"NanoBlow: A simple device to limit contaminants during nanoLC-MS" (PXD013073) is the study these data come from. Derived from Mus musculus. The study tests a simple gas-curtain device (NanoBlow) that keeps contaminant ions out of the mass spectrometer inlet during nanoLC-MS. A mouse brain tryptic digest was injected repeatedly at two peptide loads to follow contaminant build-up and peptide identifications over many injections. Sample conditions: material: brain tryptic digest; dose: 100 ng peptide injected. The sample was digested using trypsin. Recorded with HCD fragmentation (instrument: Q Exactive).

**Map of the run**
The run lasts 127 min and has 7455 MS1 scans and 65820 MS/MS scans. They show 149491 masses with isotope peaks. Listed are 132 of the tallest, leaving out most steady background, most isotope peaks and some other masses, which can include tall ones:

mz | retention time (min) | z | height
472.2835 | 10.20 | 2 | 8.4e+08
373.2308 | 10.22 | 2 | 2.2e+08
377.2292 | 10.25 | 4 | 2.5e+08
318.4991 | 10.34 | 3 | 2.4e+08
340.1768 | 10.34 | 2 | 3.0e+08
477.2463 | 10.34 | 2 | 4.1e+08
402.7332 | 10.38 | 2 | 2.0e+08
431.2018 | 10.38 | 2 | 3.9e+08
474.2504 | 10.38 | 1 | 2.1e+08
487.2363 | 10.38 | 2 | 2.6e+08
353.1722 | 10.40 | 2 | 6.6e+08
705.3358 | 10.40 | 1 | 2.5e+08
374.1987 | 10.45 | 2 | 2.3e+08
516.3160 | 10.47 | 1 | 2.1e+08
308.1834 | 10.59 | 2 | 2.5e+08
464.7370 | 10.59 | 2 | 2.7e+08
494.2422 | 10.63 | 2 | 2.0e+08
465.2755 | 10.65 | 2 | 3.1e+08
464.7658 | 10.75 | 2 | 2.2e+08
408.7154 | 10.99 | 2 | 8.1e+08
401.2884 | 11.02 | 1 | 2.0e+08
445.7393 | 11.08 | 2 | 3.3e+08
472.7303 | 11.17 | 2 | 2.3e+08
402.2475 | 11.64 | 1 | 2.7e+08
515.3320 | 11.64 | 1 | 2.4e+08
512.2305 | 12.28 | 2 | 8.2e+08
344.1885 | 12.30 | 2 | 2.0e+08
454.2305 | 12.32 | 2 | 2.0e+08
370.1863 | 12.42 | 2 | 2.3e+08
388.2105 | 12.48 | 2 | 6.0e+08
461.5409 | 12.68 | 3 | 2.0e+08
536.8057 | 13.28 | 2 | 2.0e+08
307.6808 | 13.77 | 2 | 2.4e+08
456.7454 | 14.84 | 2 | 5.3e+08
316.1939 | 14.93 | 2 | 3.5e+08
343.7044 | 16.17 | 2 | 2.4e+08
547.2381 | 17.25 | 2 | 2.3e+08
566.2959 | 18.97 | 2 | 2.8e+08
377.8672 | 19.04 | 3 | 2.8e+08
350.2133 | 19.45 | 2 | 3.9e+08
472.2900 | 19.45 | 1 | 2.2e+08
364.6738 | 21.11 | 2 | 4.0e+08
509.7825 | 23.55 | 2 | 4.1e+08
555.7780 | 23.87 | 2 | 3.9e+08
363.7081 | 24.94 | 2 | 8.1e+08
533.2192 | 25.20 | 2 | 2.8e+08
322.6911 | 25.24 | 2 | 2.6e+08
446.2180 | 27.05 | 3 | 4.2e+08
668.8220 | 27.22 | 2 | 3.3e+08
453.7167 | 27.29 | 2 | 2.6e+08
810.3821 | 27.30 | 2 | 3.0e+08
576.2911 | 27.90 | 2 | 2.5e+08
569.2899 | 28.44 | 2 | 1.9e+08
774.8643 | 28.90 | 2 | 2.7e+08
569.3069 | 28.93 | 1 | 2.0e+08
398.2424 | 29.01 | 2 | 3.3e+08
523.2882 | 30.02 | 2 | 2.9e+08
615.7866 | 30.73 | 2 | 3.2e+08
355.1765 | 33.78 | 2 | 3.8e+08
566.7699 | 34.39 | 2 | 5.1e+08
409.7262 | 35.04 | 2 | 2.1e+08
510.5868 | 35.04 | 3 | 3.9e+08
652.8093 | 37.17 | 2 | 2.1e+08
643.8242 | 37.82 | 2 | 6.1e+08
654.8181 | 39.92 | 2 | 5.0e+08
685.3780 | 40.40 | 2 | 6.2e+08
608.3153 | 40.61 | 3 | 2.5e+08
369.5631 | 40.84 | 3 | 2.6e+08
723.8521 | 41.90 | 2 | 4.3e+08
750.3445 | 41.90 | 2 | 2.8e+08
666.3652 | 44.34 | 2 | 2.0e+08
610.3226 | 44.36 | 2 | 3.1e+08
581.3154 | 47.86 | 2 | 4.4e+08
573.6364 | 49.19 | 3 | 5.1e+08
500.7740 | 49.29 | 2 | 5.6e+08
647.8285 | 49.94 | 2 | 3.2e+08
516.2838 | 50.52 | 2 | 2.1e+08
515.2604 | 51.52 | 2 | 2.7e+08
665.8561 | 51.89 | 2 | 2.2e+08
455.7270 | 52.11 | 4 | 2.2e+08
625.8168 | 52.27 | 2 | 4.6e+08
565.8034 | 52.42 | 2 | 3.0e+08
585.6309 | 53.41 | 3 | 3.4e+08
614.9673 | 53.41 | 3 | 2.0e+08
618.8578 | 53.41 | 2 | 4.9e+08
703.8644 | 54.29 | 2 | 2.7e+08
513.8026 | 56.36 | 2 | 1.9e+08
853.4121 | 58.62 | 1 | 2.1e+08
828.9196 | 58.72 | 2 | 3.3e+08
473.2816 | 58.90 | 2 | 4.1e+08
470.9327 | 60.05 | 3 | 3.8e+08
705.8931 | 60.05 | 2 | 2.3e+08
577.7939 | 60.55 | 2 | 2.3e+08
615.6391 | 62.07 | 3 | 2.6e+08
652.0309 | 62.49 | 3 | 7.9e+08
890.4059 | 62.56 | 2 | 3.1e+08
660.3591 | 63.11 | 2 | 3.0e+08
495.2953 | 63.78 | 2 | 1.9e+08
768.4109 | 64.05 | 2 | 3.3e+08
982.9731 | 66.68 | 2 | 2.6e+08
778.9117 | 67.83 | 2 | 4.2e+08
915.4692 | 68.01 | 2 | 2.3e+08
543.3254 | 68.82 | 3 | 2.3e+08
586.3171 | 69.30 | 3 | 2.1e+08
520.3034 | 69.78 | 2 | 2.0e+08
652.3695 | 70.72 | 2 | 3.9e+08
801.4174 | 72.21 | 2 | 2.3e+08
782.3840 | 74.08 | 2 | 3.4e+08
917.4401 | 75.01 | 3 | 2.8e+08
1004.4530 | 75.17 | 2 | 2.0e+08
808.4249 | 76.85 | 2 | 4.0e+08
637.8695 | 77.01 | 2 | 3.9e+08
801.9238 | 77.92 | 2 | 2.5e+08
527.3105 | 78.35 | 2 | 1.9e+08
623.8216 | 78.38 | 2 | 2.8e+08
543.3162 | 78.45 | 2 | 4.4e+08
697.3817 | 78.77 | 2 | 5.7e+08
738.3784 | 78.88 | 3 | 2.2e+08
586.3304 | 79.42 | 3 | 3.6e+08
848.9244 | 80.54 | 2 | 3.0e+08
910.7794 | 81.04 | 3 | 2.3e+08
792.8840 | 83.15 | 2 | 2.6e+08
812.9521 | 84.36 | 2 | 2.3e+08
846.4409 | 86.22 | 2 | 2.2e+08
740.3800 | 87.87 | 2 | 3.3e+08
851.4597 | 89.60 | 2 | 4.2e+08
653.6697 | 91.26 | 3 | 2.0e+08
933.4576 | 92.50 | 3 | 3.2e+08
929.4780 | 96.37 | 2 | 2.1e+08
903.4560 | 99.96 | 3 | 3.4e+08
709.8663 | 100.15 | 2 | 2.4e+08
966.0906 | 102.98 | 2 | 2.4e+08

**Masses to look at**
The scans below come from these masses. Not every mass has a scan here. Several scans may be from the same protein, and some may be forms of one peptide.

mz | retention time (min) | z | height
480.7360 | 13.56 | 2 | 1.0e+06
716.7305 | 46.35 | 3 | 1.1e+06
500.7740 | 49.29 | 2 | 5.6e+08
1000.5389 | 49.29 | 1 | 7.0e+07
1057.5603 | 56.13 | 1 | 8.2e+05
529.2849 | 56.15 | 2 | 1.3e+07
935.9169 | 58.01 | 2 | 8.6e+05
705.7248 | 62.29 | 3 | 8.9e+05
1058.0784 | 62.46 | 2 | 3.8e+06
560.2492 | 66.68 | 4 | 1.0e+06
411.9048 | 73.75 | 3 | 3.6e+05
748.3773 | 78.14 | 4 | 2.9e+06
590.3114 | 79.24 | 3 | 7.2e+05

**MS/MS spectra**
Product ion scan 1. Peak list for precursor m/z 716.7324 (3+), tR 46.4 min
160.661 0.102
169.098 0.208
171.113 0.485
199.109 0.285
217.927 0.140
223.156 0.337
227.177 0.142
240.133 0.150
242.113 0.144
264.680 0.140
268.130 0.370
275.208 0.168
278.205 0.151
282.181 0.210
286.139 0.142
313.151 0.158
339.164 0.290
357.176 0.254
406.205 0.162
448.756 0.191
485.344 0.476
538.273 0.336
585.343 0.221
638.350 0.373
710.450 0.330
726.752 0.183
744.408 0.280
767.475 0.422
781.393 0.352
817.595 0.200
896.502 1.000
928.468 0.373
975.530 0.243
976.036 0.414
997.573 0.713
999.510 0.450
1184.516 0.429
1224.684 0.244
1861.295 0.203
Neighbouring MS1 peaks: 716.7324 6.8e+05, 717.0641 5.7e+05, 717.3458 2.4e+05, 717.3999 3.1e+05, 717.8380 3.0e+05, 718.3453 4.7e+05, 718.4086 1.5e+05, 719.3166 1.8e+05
Putative peptide: PTSAPAIAQSQVTEGPGAPIKK (secure, 99%)
From: Protein 4.1 (Epb41, P48193)
Interpreted peaks: 169.098 = internal AP; 171.113 = a2; 199.109 = b2; 240.133 = internal APA; 268.130 = b3-H2O; 275.208 = y2; 282.181 = internal PAI; 286.139 = b3; 339.164 = b4-H2O; 357.176 = b4; 448.756 = y9^2; 485.344 = y4; 638.350 = b7; 710.450 = y7; 767.475 = y8; 896.502 = y18^2; 975.530 = y20^2; 976.036 = y20^2 iso1; 997.573 = y10; 1224.684 = y12

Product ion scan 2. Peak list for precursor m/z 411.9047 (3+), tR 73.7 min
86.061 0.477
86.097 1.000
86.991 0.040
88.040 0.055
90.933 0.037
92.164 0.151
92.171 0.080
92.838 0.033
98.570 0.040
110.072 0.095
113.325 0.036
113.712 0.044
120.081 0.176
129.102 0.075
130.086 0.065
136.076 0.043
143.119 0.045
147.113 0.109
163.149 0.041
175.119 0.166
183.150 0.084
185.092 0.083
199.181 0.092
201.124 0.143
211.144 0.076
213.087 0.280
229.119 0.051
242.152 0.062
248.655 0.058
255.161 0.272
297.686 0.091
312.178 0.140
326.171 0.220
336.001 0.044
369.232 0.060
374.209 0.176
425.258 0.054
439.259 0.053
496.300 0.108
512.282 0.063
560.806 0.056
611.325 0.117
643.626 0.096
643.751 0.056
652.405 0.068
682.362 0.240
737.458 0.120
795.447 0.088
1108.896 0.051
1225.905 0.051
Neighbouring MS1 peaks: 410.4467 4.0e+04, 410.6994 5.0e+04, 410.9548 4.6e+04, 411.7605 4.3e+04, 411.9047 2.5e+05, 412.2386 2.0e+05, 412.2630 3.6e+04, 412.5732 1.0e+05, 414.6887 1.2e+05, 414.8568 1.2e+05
Putative peptide: LPDLIADALHR (secure, 99%)
From: Neurexin-2 (Nrxn2, E9Q7X7)
Interpreted peaks: 86.097 = L/I immonium; 88.040 = D immonium; 110.072 = H immonium; 175.119 = y1; 183.150 = a2; 185.092 = internal PD-CO; 201.124 = internal DL-CO; 211.144 = b2; 213.087 = internal PD; 229.119 = internal DL; 248.655 = y4^2; 312.178 = y2; 326.171 = b3; 374.209 = y10^3; 425.258 = y3; 439.259 = b4; 496.300 = y4; 512.282 = y9^2; 560.806 = y10^2; 611.325 = y5; 682.362 = y6; 795.447 = y7

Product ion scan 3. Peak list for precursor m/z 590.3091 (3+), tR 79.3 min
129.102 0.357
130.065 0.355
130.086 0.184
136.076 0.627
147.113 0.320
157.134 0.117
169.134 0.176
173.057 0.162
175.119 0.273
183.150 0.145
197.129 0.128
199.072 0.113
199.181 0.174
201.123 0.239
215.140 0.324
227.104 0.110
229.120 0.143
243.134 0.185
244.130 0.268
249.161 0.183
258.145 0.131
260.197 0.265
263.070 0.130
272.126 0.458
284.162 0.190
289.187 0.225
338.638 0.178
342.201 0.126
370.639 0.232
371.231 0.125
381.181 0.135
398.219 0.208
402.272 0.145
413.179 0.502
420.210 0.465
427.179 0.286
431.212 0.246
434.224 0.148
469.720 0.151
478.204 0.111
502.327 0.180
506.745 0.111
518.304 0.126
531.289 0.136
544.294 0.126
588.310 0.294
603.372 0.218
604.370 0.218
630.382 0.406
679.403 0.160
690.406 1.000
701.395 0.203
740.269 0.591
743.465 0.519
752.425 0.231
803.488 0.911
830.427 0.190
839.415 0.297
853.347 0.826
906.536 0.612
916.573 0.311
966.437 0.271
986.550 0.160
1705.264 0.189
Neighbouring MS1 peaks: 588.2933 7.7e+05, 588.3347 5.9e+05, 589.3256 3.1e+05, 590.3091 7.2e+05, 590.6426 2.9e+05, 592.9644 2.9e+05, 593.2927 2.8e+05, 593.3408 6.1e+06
Putative peptide: M(ox)DPHENILLSTLEIK (secure, 99%)
From: Gamma-aminobutyric acid receptor subunit beta-2 (Gabrb2, P63137)
Interpreted peaks: 129.102 = y1-H2O; 130.086 = y1-NH3; 147.113 = y1; 199.072 = b2-CH4SO; 260.197 = y2; 263.070 = b2; 370.639 = b6^2; 371.231 = y3-H2O; 427.179 = b7^2; 431.212 = internal STLE; 478.204 = internal PHEN; 502.327 = y4; 603.372 = y5; 690.406 = y6; 740.269 = b6; 803.488 = y7; 853.347 = b7; 916.573 = y8; 966.437 = b8
Further peaks fit a co-eluting peptide: DGVYILDLAAK (2+, m/z 589.33): 173.057 = b2; 272.126 = b3; 289.187 = y3; 402.272 = y4; 630.382 = y6; 743.465 = y7; 906.536 = y8

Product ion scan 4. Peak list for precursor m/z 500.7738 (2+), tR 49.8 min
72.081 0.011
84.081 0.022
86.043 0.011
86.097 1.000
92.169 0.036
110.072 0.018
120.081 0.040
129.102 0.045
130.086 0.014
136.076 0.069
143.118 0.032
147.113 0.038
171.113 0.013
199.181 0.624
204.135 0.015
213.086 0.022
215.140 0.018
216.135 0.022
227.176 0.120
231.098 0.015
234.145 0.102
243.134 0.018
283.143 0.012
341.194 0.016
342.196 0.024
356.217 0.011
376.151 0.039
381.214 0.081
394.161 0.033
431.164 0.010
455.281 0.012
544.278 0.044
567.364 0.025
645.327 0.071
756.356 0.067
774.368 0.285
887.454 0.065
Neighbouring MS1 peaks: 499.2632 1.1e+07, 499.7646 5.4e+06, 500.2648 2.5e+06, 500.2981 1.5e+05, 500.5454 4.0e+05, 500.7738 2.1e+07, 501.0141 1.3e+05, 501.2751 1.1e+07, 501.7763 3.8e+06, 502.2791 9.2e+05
Putative peptide: LIETYFSK (secure, 99%)
From: Myelin proteolipid protein (Plp1, P60202)
Interpreted peaks: 84.081 = K-NH3 immonium; 86.097 = L/I immonium; 120.081 = F immonium; 129.102 = y1-H2O; 130.086 = y1-NH3; 136.076 = Y immonium; 147.113 = y1; 199.181 = a2; 213.086 = internal ET-H2O; 215.140 = internal IE-CO; 216.135 = y2-H2O; 227.176 = b2; 231.098 = internal ET; 234.145 = y2; 243.134 = internal IE; 356.217 = b3; 376.151 = internal ETY-H2O; 381.214 = y3; 394.161 = internal ETY; 544.278 = y4; 645.327 = y5; 756.356 = y6-H2O; 774.368 = y6; 887.454 = y7

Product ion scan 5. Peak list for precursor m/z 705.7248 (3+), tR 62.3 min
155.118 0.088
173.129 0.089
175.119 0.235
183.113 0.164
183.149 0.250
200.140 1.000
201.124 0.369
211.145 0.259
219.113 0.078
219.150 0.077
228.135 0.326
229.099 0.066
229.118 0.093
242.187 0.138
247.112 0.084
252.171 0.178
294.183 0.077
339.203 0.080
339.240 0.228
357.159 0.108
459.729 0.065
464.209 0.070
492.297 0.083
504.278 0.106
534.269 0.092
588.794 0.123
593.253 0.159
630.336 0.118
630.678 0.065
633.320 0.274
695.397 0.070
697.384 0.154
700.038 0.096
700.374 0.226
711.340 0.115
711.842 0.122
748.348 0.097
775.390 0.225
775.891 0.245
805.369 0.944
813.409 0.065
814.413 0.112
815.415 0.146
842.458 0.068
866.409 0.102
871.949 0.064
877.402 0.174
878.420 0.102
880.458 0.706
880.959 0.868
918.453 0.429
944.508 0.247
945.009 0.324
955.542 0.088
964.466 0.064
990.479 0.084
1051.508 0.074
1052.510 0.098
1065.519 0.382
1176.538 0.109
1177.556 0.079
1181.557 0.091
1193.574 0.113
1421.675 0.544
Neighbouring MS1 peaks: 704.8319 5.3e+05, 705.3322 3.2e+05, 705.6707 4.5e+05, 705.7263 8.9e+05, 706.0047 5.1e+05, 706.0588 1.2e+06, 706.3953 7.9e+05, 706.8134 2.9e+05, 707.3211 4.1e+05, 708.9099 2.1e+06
Putative peptide: NLKPIKPMQFLGDEETVR (probable, 90%)
From: Phosphoglycerate mutase 1 (Pgam1, Q9DBJ1)
Interpreted peaks: 173.129 = internal TV-CO; 175.119 = y1; 183.113 = internal TV-H2O; 183.149 = internal PI-CO; 200.140 = a2; 201.124 = internal TV; 211.145 = internal PI; 228.135 = b2; 229.099 = internal PM; 242.187 = internal LK; 339.203 = b3-NH3; 339.240 = internal LKP; 357.159 = internal PMQ; 459.729 = y8^2; 504.278 = y4; 633.320 = y5; 700.038 = prec-NH3^3; 700.374 = prec-NH3^3 iso1; 711.340 = y12^2; 711.842 = y12^2 iso1; 748.348 = y6; 775.390 = y13^2; 775.891 = y13^2 iso1; 805.369 = y7; 871.949 = y15-NH3^2; 880.458 = y15^2; 880.959 = y15^2 iso1; 918.453 = y8; 944.508 = y16^2; 945.009 = y16^2 iso1; 1065.519 = y9; 1193.574 = y10; 1421.675 = y12

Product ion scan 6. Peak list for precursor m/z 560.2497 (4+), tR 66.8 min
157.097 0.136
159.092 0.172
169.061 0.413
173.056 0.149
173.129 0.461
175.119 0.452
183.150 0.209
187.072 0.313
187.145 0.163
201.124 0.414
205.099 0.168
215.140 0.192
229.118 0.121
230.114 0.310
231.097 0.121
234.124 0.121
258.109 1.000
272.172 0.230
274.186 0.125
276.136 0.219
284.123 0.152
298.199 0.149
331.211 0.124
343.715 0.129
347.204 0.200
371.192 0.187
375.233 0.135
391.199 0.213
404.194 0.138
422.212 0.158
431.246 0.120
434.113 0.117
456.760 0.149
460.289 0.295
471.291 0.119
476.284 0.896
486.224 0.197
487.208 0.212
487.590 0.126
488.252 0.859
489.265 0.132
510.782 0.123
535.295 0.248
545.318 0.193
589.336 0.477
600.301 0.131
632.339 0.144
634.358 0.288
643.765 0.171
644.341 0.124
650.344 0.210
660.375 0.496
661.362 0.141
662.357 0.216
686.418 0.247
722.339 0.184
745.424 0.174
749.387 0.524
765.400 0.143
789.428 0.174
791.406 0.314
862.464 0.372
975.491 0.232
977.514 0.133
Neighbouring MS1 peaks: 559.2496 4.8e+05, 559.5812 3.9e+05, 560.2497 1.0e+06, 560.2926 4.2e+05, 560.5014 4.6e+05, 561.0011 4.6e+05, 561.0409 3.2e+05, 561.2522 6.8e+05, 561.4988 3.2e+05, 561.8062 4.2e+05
Putative peptide: EGEGIEEC(cam)SGTEVKEDPESR isolated at M+1 (uncertain, 45%)
From: Protein 4.1 (Epb41, P48193), if the peptide is right
Interpreted peaks: 169.061 = b2-H2O; 175.119 = y1; 187.072 = b2; 391.199 = y3; 486.224 = b5; 488.252 = y4

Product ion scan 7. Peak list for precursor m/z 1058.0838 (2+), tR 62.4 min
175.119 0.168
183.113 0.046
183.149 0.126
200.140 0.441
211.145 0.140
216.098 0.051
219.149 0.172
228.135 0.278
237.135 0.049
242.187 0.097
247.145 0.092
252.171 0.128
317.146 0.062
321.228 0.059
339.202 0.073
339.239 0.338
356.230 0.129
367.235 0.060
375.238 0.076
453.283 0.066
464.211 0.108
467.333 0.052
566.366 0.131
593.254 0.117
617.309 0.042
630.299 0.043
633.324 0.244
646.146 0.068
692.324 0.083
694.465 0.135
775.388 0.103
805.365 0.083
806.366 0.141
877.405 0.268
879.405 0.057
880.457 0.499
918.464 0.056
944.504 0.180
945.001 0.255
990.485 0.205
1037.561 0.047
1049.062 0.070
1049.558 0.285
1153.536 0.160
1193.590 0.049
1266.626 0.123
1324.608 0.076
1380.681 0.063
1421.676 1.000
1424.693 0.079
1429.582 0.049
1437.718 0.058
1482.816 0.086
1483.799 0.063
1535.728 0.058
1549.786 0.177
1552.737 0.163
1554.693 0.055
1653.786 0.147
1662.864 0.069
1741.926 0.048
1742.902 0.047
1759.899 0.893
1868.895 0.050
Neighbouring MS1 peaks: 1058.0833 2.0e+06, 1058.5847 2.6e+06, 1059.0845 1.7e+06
The same neutral mass as scan 5, in a different charge state and at about the same time. Shared peaks include scan 5's y5, y7, y8, y10, y12, y13^2, y15^2 and y16^2.
Putative peptide: NLKPIKPMQFLGDEETVR (probable, 90%)
From: Phosphoglycerate mutase 1 (Pgam1, Q9DBJ1)
Interpreted peaks: 175.119 = y1; 183.149 = internal PI-CO; 200.140 = a2; 211.145 = internal PI; 228.135 = b2; 242.187 = internal LK; 339.202 = b3-NH3; 339.239 = internal LKP; 356.230 = b3; 375.238 = y3; 453.283 = b4; 467.333 = internal KPIK; 566.366 = b5; 617.309 = internal PMQFL; 633.324 = y5; 694.465 = b6; 775.388 = y13^2; 805.365 = y7; 880.457 = y15^2; 918.464 = y8; 944.504 = y16^2; 945.001 = y16^2 iso1; 1049.062 = prec-H2O^2; 1049.558 = prec-NH3^2; 1193.590 = y10; 1324.608 = y11; 1421.676 = y12; 1482.816 = b13; 1549.786 = y13; 1662.864 = y14; 1741.926 = y15-H2O; 1742.902 = y15-NH3; 1759.899 = y15

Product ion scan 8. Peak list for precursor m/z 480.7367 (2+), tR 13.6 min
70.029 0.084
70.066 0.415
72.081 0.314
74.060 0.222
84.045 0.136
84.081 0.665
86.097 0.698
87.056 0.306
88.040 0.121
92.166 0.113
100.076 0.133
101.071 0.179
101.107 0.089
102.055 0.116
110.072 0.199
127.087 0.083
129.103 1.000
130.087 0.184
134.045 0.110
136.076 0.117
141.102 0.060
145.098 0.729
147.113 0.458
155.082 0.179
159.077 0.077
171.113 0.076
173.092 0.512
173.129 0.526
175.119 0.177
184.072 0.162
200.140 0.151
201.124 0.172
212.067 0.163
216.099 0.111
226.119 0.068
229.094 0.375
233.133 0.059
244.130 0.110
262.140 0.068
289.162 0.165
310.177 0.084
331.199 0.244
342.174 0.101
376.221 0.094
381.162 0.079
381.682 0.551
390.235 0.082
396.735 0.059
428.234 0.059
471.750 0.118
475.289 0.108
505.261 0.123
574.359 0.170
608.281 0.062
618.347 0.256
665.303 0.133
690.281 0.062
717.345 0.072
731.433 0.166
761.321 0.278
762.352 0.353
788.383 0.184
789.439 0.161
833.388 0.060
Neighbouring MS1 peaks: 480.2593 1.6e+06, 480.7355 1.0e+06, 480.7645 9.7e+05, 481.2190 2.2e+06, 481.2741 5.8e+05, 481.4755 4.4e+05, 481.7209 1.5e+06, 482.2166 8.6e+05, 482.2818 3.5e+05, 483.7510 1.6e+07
Putative peptide: TAAGDVDPSK (uncertain, 60%)
From: Astrotactin-1 (Astn1, Q61137), if the peptide is right
Interpreted peaks: 70.066 = P immonium; 72.081 = V immonium; 74.060 = a1; 84.081 = K-NH3 immonium; 88.040 = D immonium; 101.107 = K immonium; 129.103 = y1-H2O; 130.087 = y1-NH3; 145.098 = a2; 147.113 = y1; 155.082 = b2-H2O; 173.092 = b2; 226.119 = b3-H2O; 244.130 = b3; 331.199 = y3; 717.345 = y7; 788.383 = y8

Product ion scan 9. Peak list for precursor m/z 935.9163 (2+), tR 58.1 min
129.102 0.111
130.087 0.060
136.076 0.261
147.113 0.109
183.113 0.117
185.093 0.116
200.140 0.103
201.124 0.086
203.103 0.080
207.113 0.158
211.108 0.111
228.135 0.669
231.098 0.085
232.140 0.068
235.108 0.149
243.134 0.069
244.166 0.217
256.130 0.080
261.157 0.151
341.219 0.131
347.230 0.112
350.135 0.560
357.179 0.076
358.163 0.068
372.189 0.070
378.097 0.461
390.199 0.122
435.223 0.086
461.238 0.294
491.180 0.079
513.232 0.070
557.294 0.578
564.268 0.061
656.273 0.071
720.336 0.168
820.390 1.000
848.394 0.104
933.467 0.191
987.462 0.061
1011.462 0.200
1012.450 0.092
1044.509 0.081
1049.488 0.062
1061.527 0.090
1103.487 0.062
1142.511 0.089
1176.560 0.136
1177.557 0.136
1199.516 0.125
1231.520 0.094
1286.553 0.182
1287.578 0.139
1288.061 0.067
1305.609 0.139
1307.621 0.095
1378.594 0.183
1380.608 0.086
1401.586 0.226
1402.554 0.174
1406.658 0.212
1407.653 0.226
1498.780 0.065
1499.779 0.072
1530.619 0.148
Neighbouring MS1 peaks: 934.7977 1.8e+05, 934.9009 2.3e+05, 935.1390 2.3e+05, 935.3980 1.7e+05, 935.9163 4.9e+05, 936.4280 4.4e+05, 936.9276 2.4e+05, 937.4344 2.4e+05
Putative peptide: LNLEDSGMYQC(cam)VAENK (secure, 99%)
From: Contactin-2 (Cntn2, Q61330)
Interpreted peaks: 129.102 = y1-H2O; 130.087 = y1-NH3; 136.076 = Y immonium; 147.113 = y1; 200.140 = a2; 211.108 = b2-NH3; 228.135 = b2; 261.157 = y2; 341.219 = b3; 357.179 = internal NLE; 358.163 = internal LED; 372.189 = y3-H2O; 390.199 = y3; 461.238 = y4; 720.336 = y6; 848.394 = y7; 1011.462 = y8; 1142.511 = y9; 1199.516 = y10; 1286.553 = y11; 1401.586 = y12; 1530.619 = y13
Further peaks fit a co-eluting peptide: DDM(ox)IFEDC(cam)GNVPSEPK (2+, m/z 934.89): 244.166 = y2; 378.097 = b3; 491.180 = b4; 557.294 = y5; 987.462 = y9; 1378.594 = y12

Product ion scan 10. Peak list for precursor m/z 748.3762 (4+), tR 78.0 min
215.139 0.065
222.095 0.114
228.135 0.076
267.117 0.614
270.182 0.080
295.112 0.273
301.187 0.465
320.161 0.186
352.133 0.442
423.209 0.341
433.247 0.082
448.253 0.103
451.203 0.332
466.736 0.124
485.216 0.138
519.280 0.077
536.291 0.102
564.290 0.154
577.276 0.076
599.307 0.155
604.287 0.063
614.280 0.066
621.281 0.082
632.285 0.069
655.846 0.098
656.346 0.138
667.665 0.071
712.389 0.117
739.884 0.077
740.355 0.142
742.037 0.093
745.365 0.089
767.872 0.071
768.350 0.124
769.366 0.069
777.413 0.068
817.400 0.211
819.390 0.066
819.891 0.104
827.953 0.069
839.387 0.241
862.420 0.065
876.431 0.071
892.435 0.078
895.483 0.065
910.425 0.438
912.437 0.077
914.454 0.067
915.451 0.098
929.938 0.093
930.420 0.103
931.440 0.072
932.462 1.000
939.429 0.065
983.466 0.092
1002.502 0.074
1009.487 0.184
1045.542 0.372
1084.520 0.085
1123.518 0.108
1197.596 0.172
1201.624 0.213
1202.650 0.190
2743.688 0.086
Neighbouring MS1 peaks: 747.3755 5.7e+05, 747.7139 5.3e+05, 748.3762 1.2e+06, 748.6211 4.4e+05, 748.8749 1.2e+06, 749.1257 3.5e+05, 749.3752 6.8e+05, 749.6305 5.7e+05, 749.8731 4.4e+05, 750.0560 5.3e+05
Putative peptide: (pyro)-QFAGPHFAAVNSNNEIIITDFHNHSVK (probable, 90%)
From: Tripartite motif-containing protein 2 (Trim2, Q9ESN6)
Interpreted peaks: 599.307 = y10^2; 621.281 = b6; 655.846 = y11^2; 656.346 = y11^2 iso1; 712.389 = y12^2; 740.355 = a7; 768.350 = b7; 839.387 = b8; 910.425 = b9; 983.466 = y8; 1009.487 = b10; 1084.520 = y9; 1123.518 = b11; 1197.596 = y10

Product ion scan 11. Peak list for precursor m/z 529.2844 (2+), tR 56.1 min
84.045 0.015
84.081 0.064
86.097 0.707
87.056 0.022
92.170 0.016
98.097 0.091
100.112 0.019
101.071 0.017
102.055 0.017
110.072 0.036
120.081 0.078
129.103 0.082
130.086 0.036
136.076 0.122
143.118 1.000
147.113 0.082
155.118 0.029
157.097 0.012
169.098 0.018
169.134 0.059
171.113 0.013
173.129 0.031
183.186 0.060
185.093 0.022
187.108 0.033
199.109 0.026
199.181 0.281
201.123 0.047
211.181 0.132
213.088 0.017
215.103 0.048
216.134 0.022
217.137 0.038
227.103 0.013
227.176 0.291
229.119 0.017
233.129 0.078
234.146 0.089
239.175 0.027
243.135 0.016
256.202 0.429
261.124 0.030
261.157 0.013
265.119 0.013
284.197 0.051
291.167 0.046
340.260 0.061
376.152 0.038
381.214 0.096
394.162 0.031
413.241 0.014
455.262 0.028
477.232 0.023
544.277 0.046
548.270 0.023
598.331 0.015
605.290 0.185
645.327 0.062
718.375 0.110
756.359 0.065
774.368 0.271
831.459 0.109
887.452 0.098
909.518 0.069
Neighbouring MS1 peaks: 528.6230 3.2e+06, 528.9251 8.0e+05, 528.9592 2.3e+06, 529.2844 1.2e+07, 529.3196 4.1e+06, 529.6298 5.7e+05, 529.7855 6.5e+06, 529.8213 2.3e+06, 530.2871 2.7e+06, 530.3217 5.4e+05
Relative to scan 4, the neutral mass is about 57.02 Da heavier. The peaks in common include that scan's y1, y2, y3, y4, y5, y6 and y7. Shifted by that mass: that scan's b2 to 284.197, b3 to 413.241.
Putative peptide: (cam)-LIETYFSK (probable, 90%)
From: Myelin proteolipid protein (Plp1, P60202)
Interpreted peaks: 84.045 = E-H2O immonium; 84.081 = K-NH3 immonium; 86.097 = L/I immonium; 102.055 = E immonium; 120.081 = F immonium; 129.103 = y1-H2O; 130.086 = y1-NH3; 136.076 = Y immonium; 143.118 = a1; 147.113 = y1; 171.113 = b1; 216.134 = y2-H2O; 234.146 = y2; 243.135 = internal IE; 256.202 = a2; 265.119 = internal TY; 284.197 = b2; 376.152 = internal ETY-H2O; 381.214 = y3; 394.162 = internal ETY; 413.241 = b3; 544.277 = y4; 645.327 = y5; 756.359 = y6-H2O; 774.368 = y6; 887.452 = y7

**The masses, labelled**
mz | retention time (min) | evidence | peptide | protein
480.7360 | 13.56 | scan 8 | TAAGDVDPSK (uncertain) | Astn1, if the peptide is right
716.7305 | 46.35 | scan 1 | PTSAPAIAQSQVTEGPGAPIKK | Epb41
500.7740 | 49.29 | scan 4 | LIETYFSK | Plp1
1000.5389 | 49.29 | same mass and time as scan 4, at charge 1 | LIETYFSK | Plp1
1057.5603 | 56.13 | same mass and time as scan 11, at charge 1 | (cam)-LIETYFSK | Plp1
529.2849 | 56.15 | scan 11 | (cam)-LIETYFSK | Plp1
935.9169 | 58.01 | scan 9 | LNLEDSGMYQC(cam)VAENK | Cntn2
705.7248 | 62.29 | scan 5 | NLKPIKPMQFLGDEETVR | Pgam1
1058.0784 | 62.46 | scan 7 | NLKPIKPMQFLGDEETVR | Pgam1
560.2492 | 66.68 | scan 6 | EGEGIEEC(cam)SGTEVKEDPESR isolated at M+1 (only a guess) | Epb41, if the peptide is right
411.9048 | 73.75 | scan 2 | LPDLIADALHR | Nrxn2
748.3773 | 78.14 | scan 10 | (pyro)-QFAGPHFAAVNSNNEIIITDFHNHSVK | Trim2
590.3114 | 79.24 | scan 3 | M(ox)DPHENILLSTLEIK | Gabrb2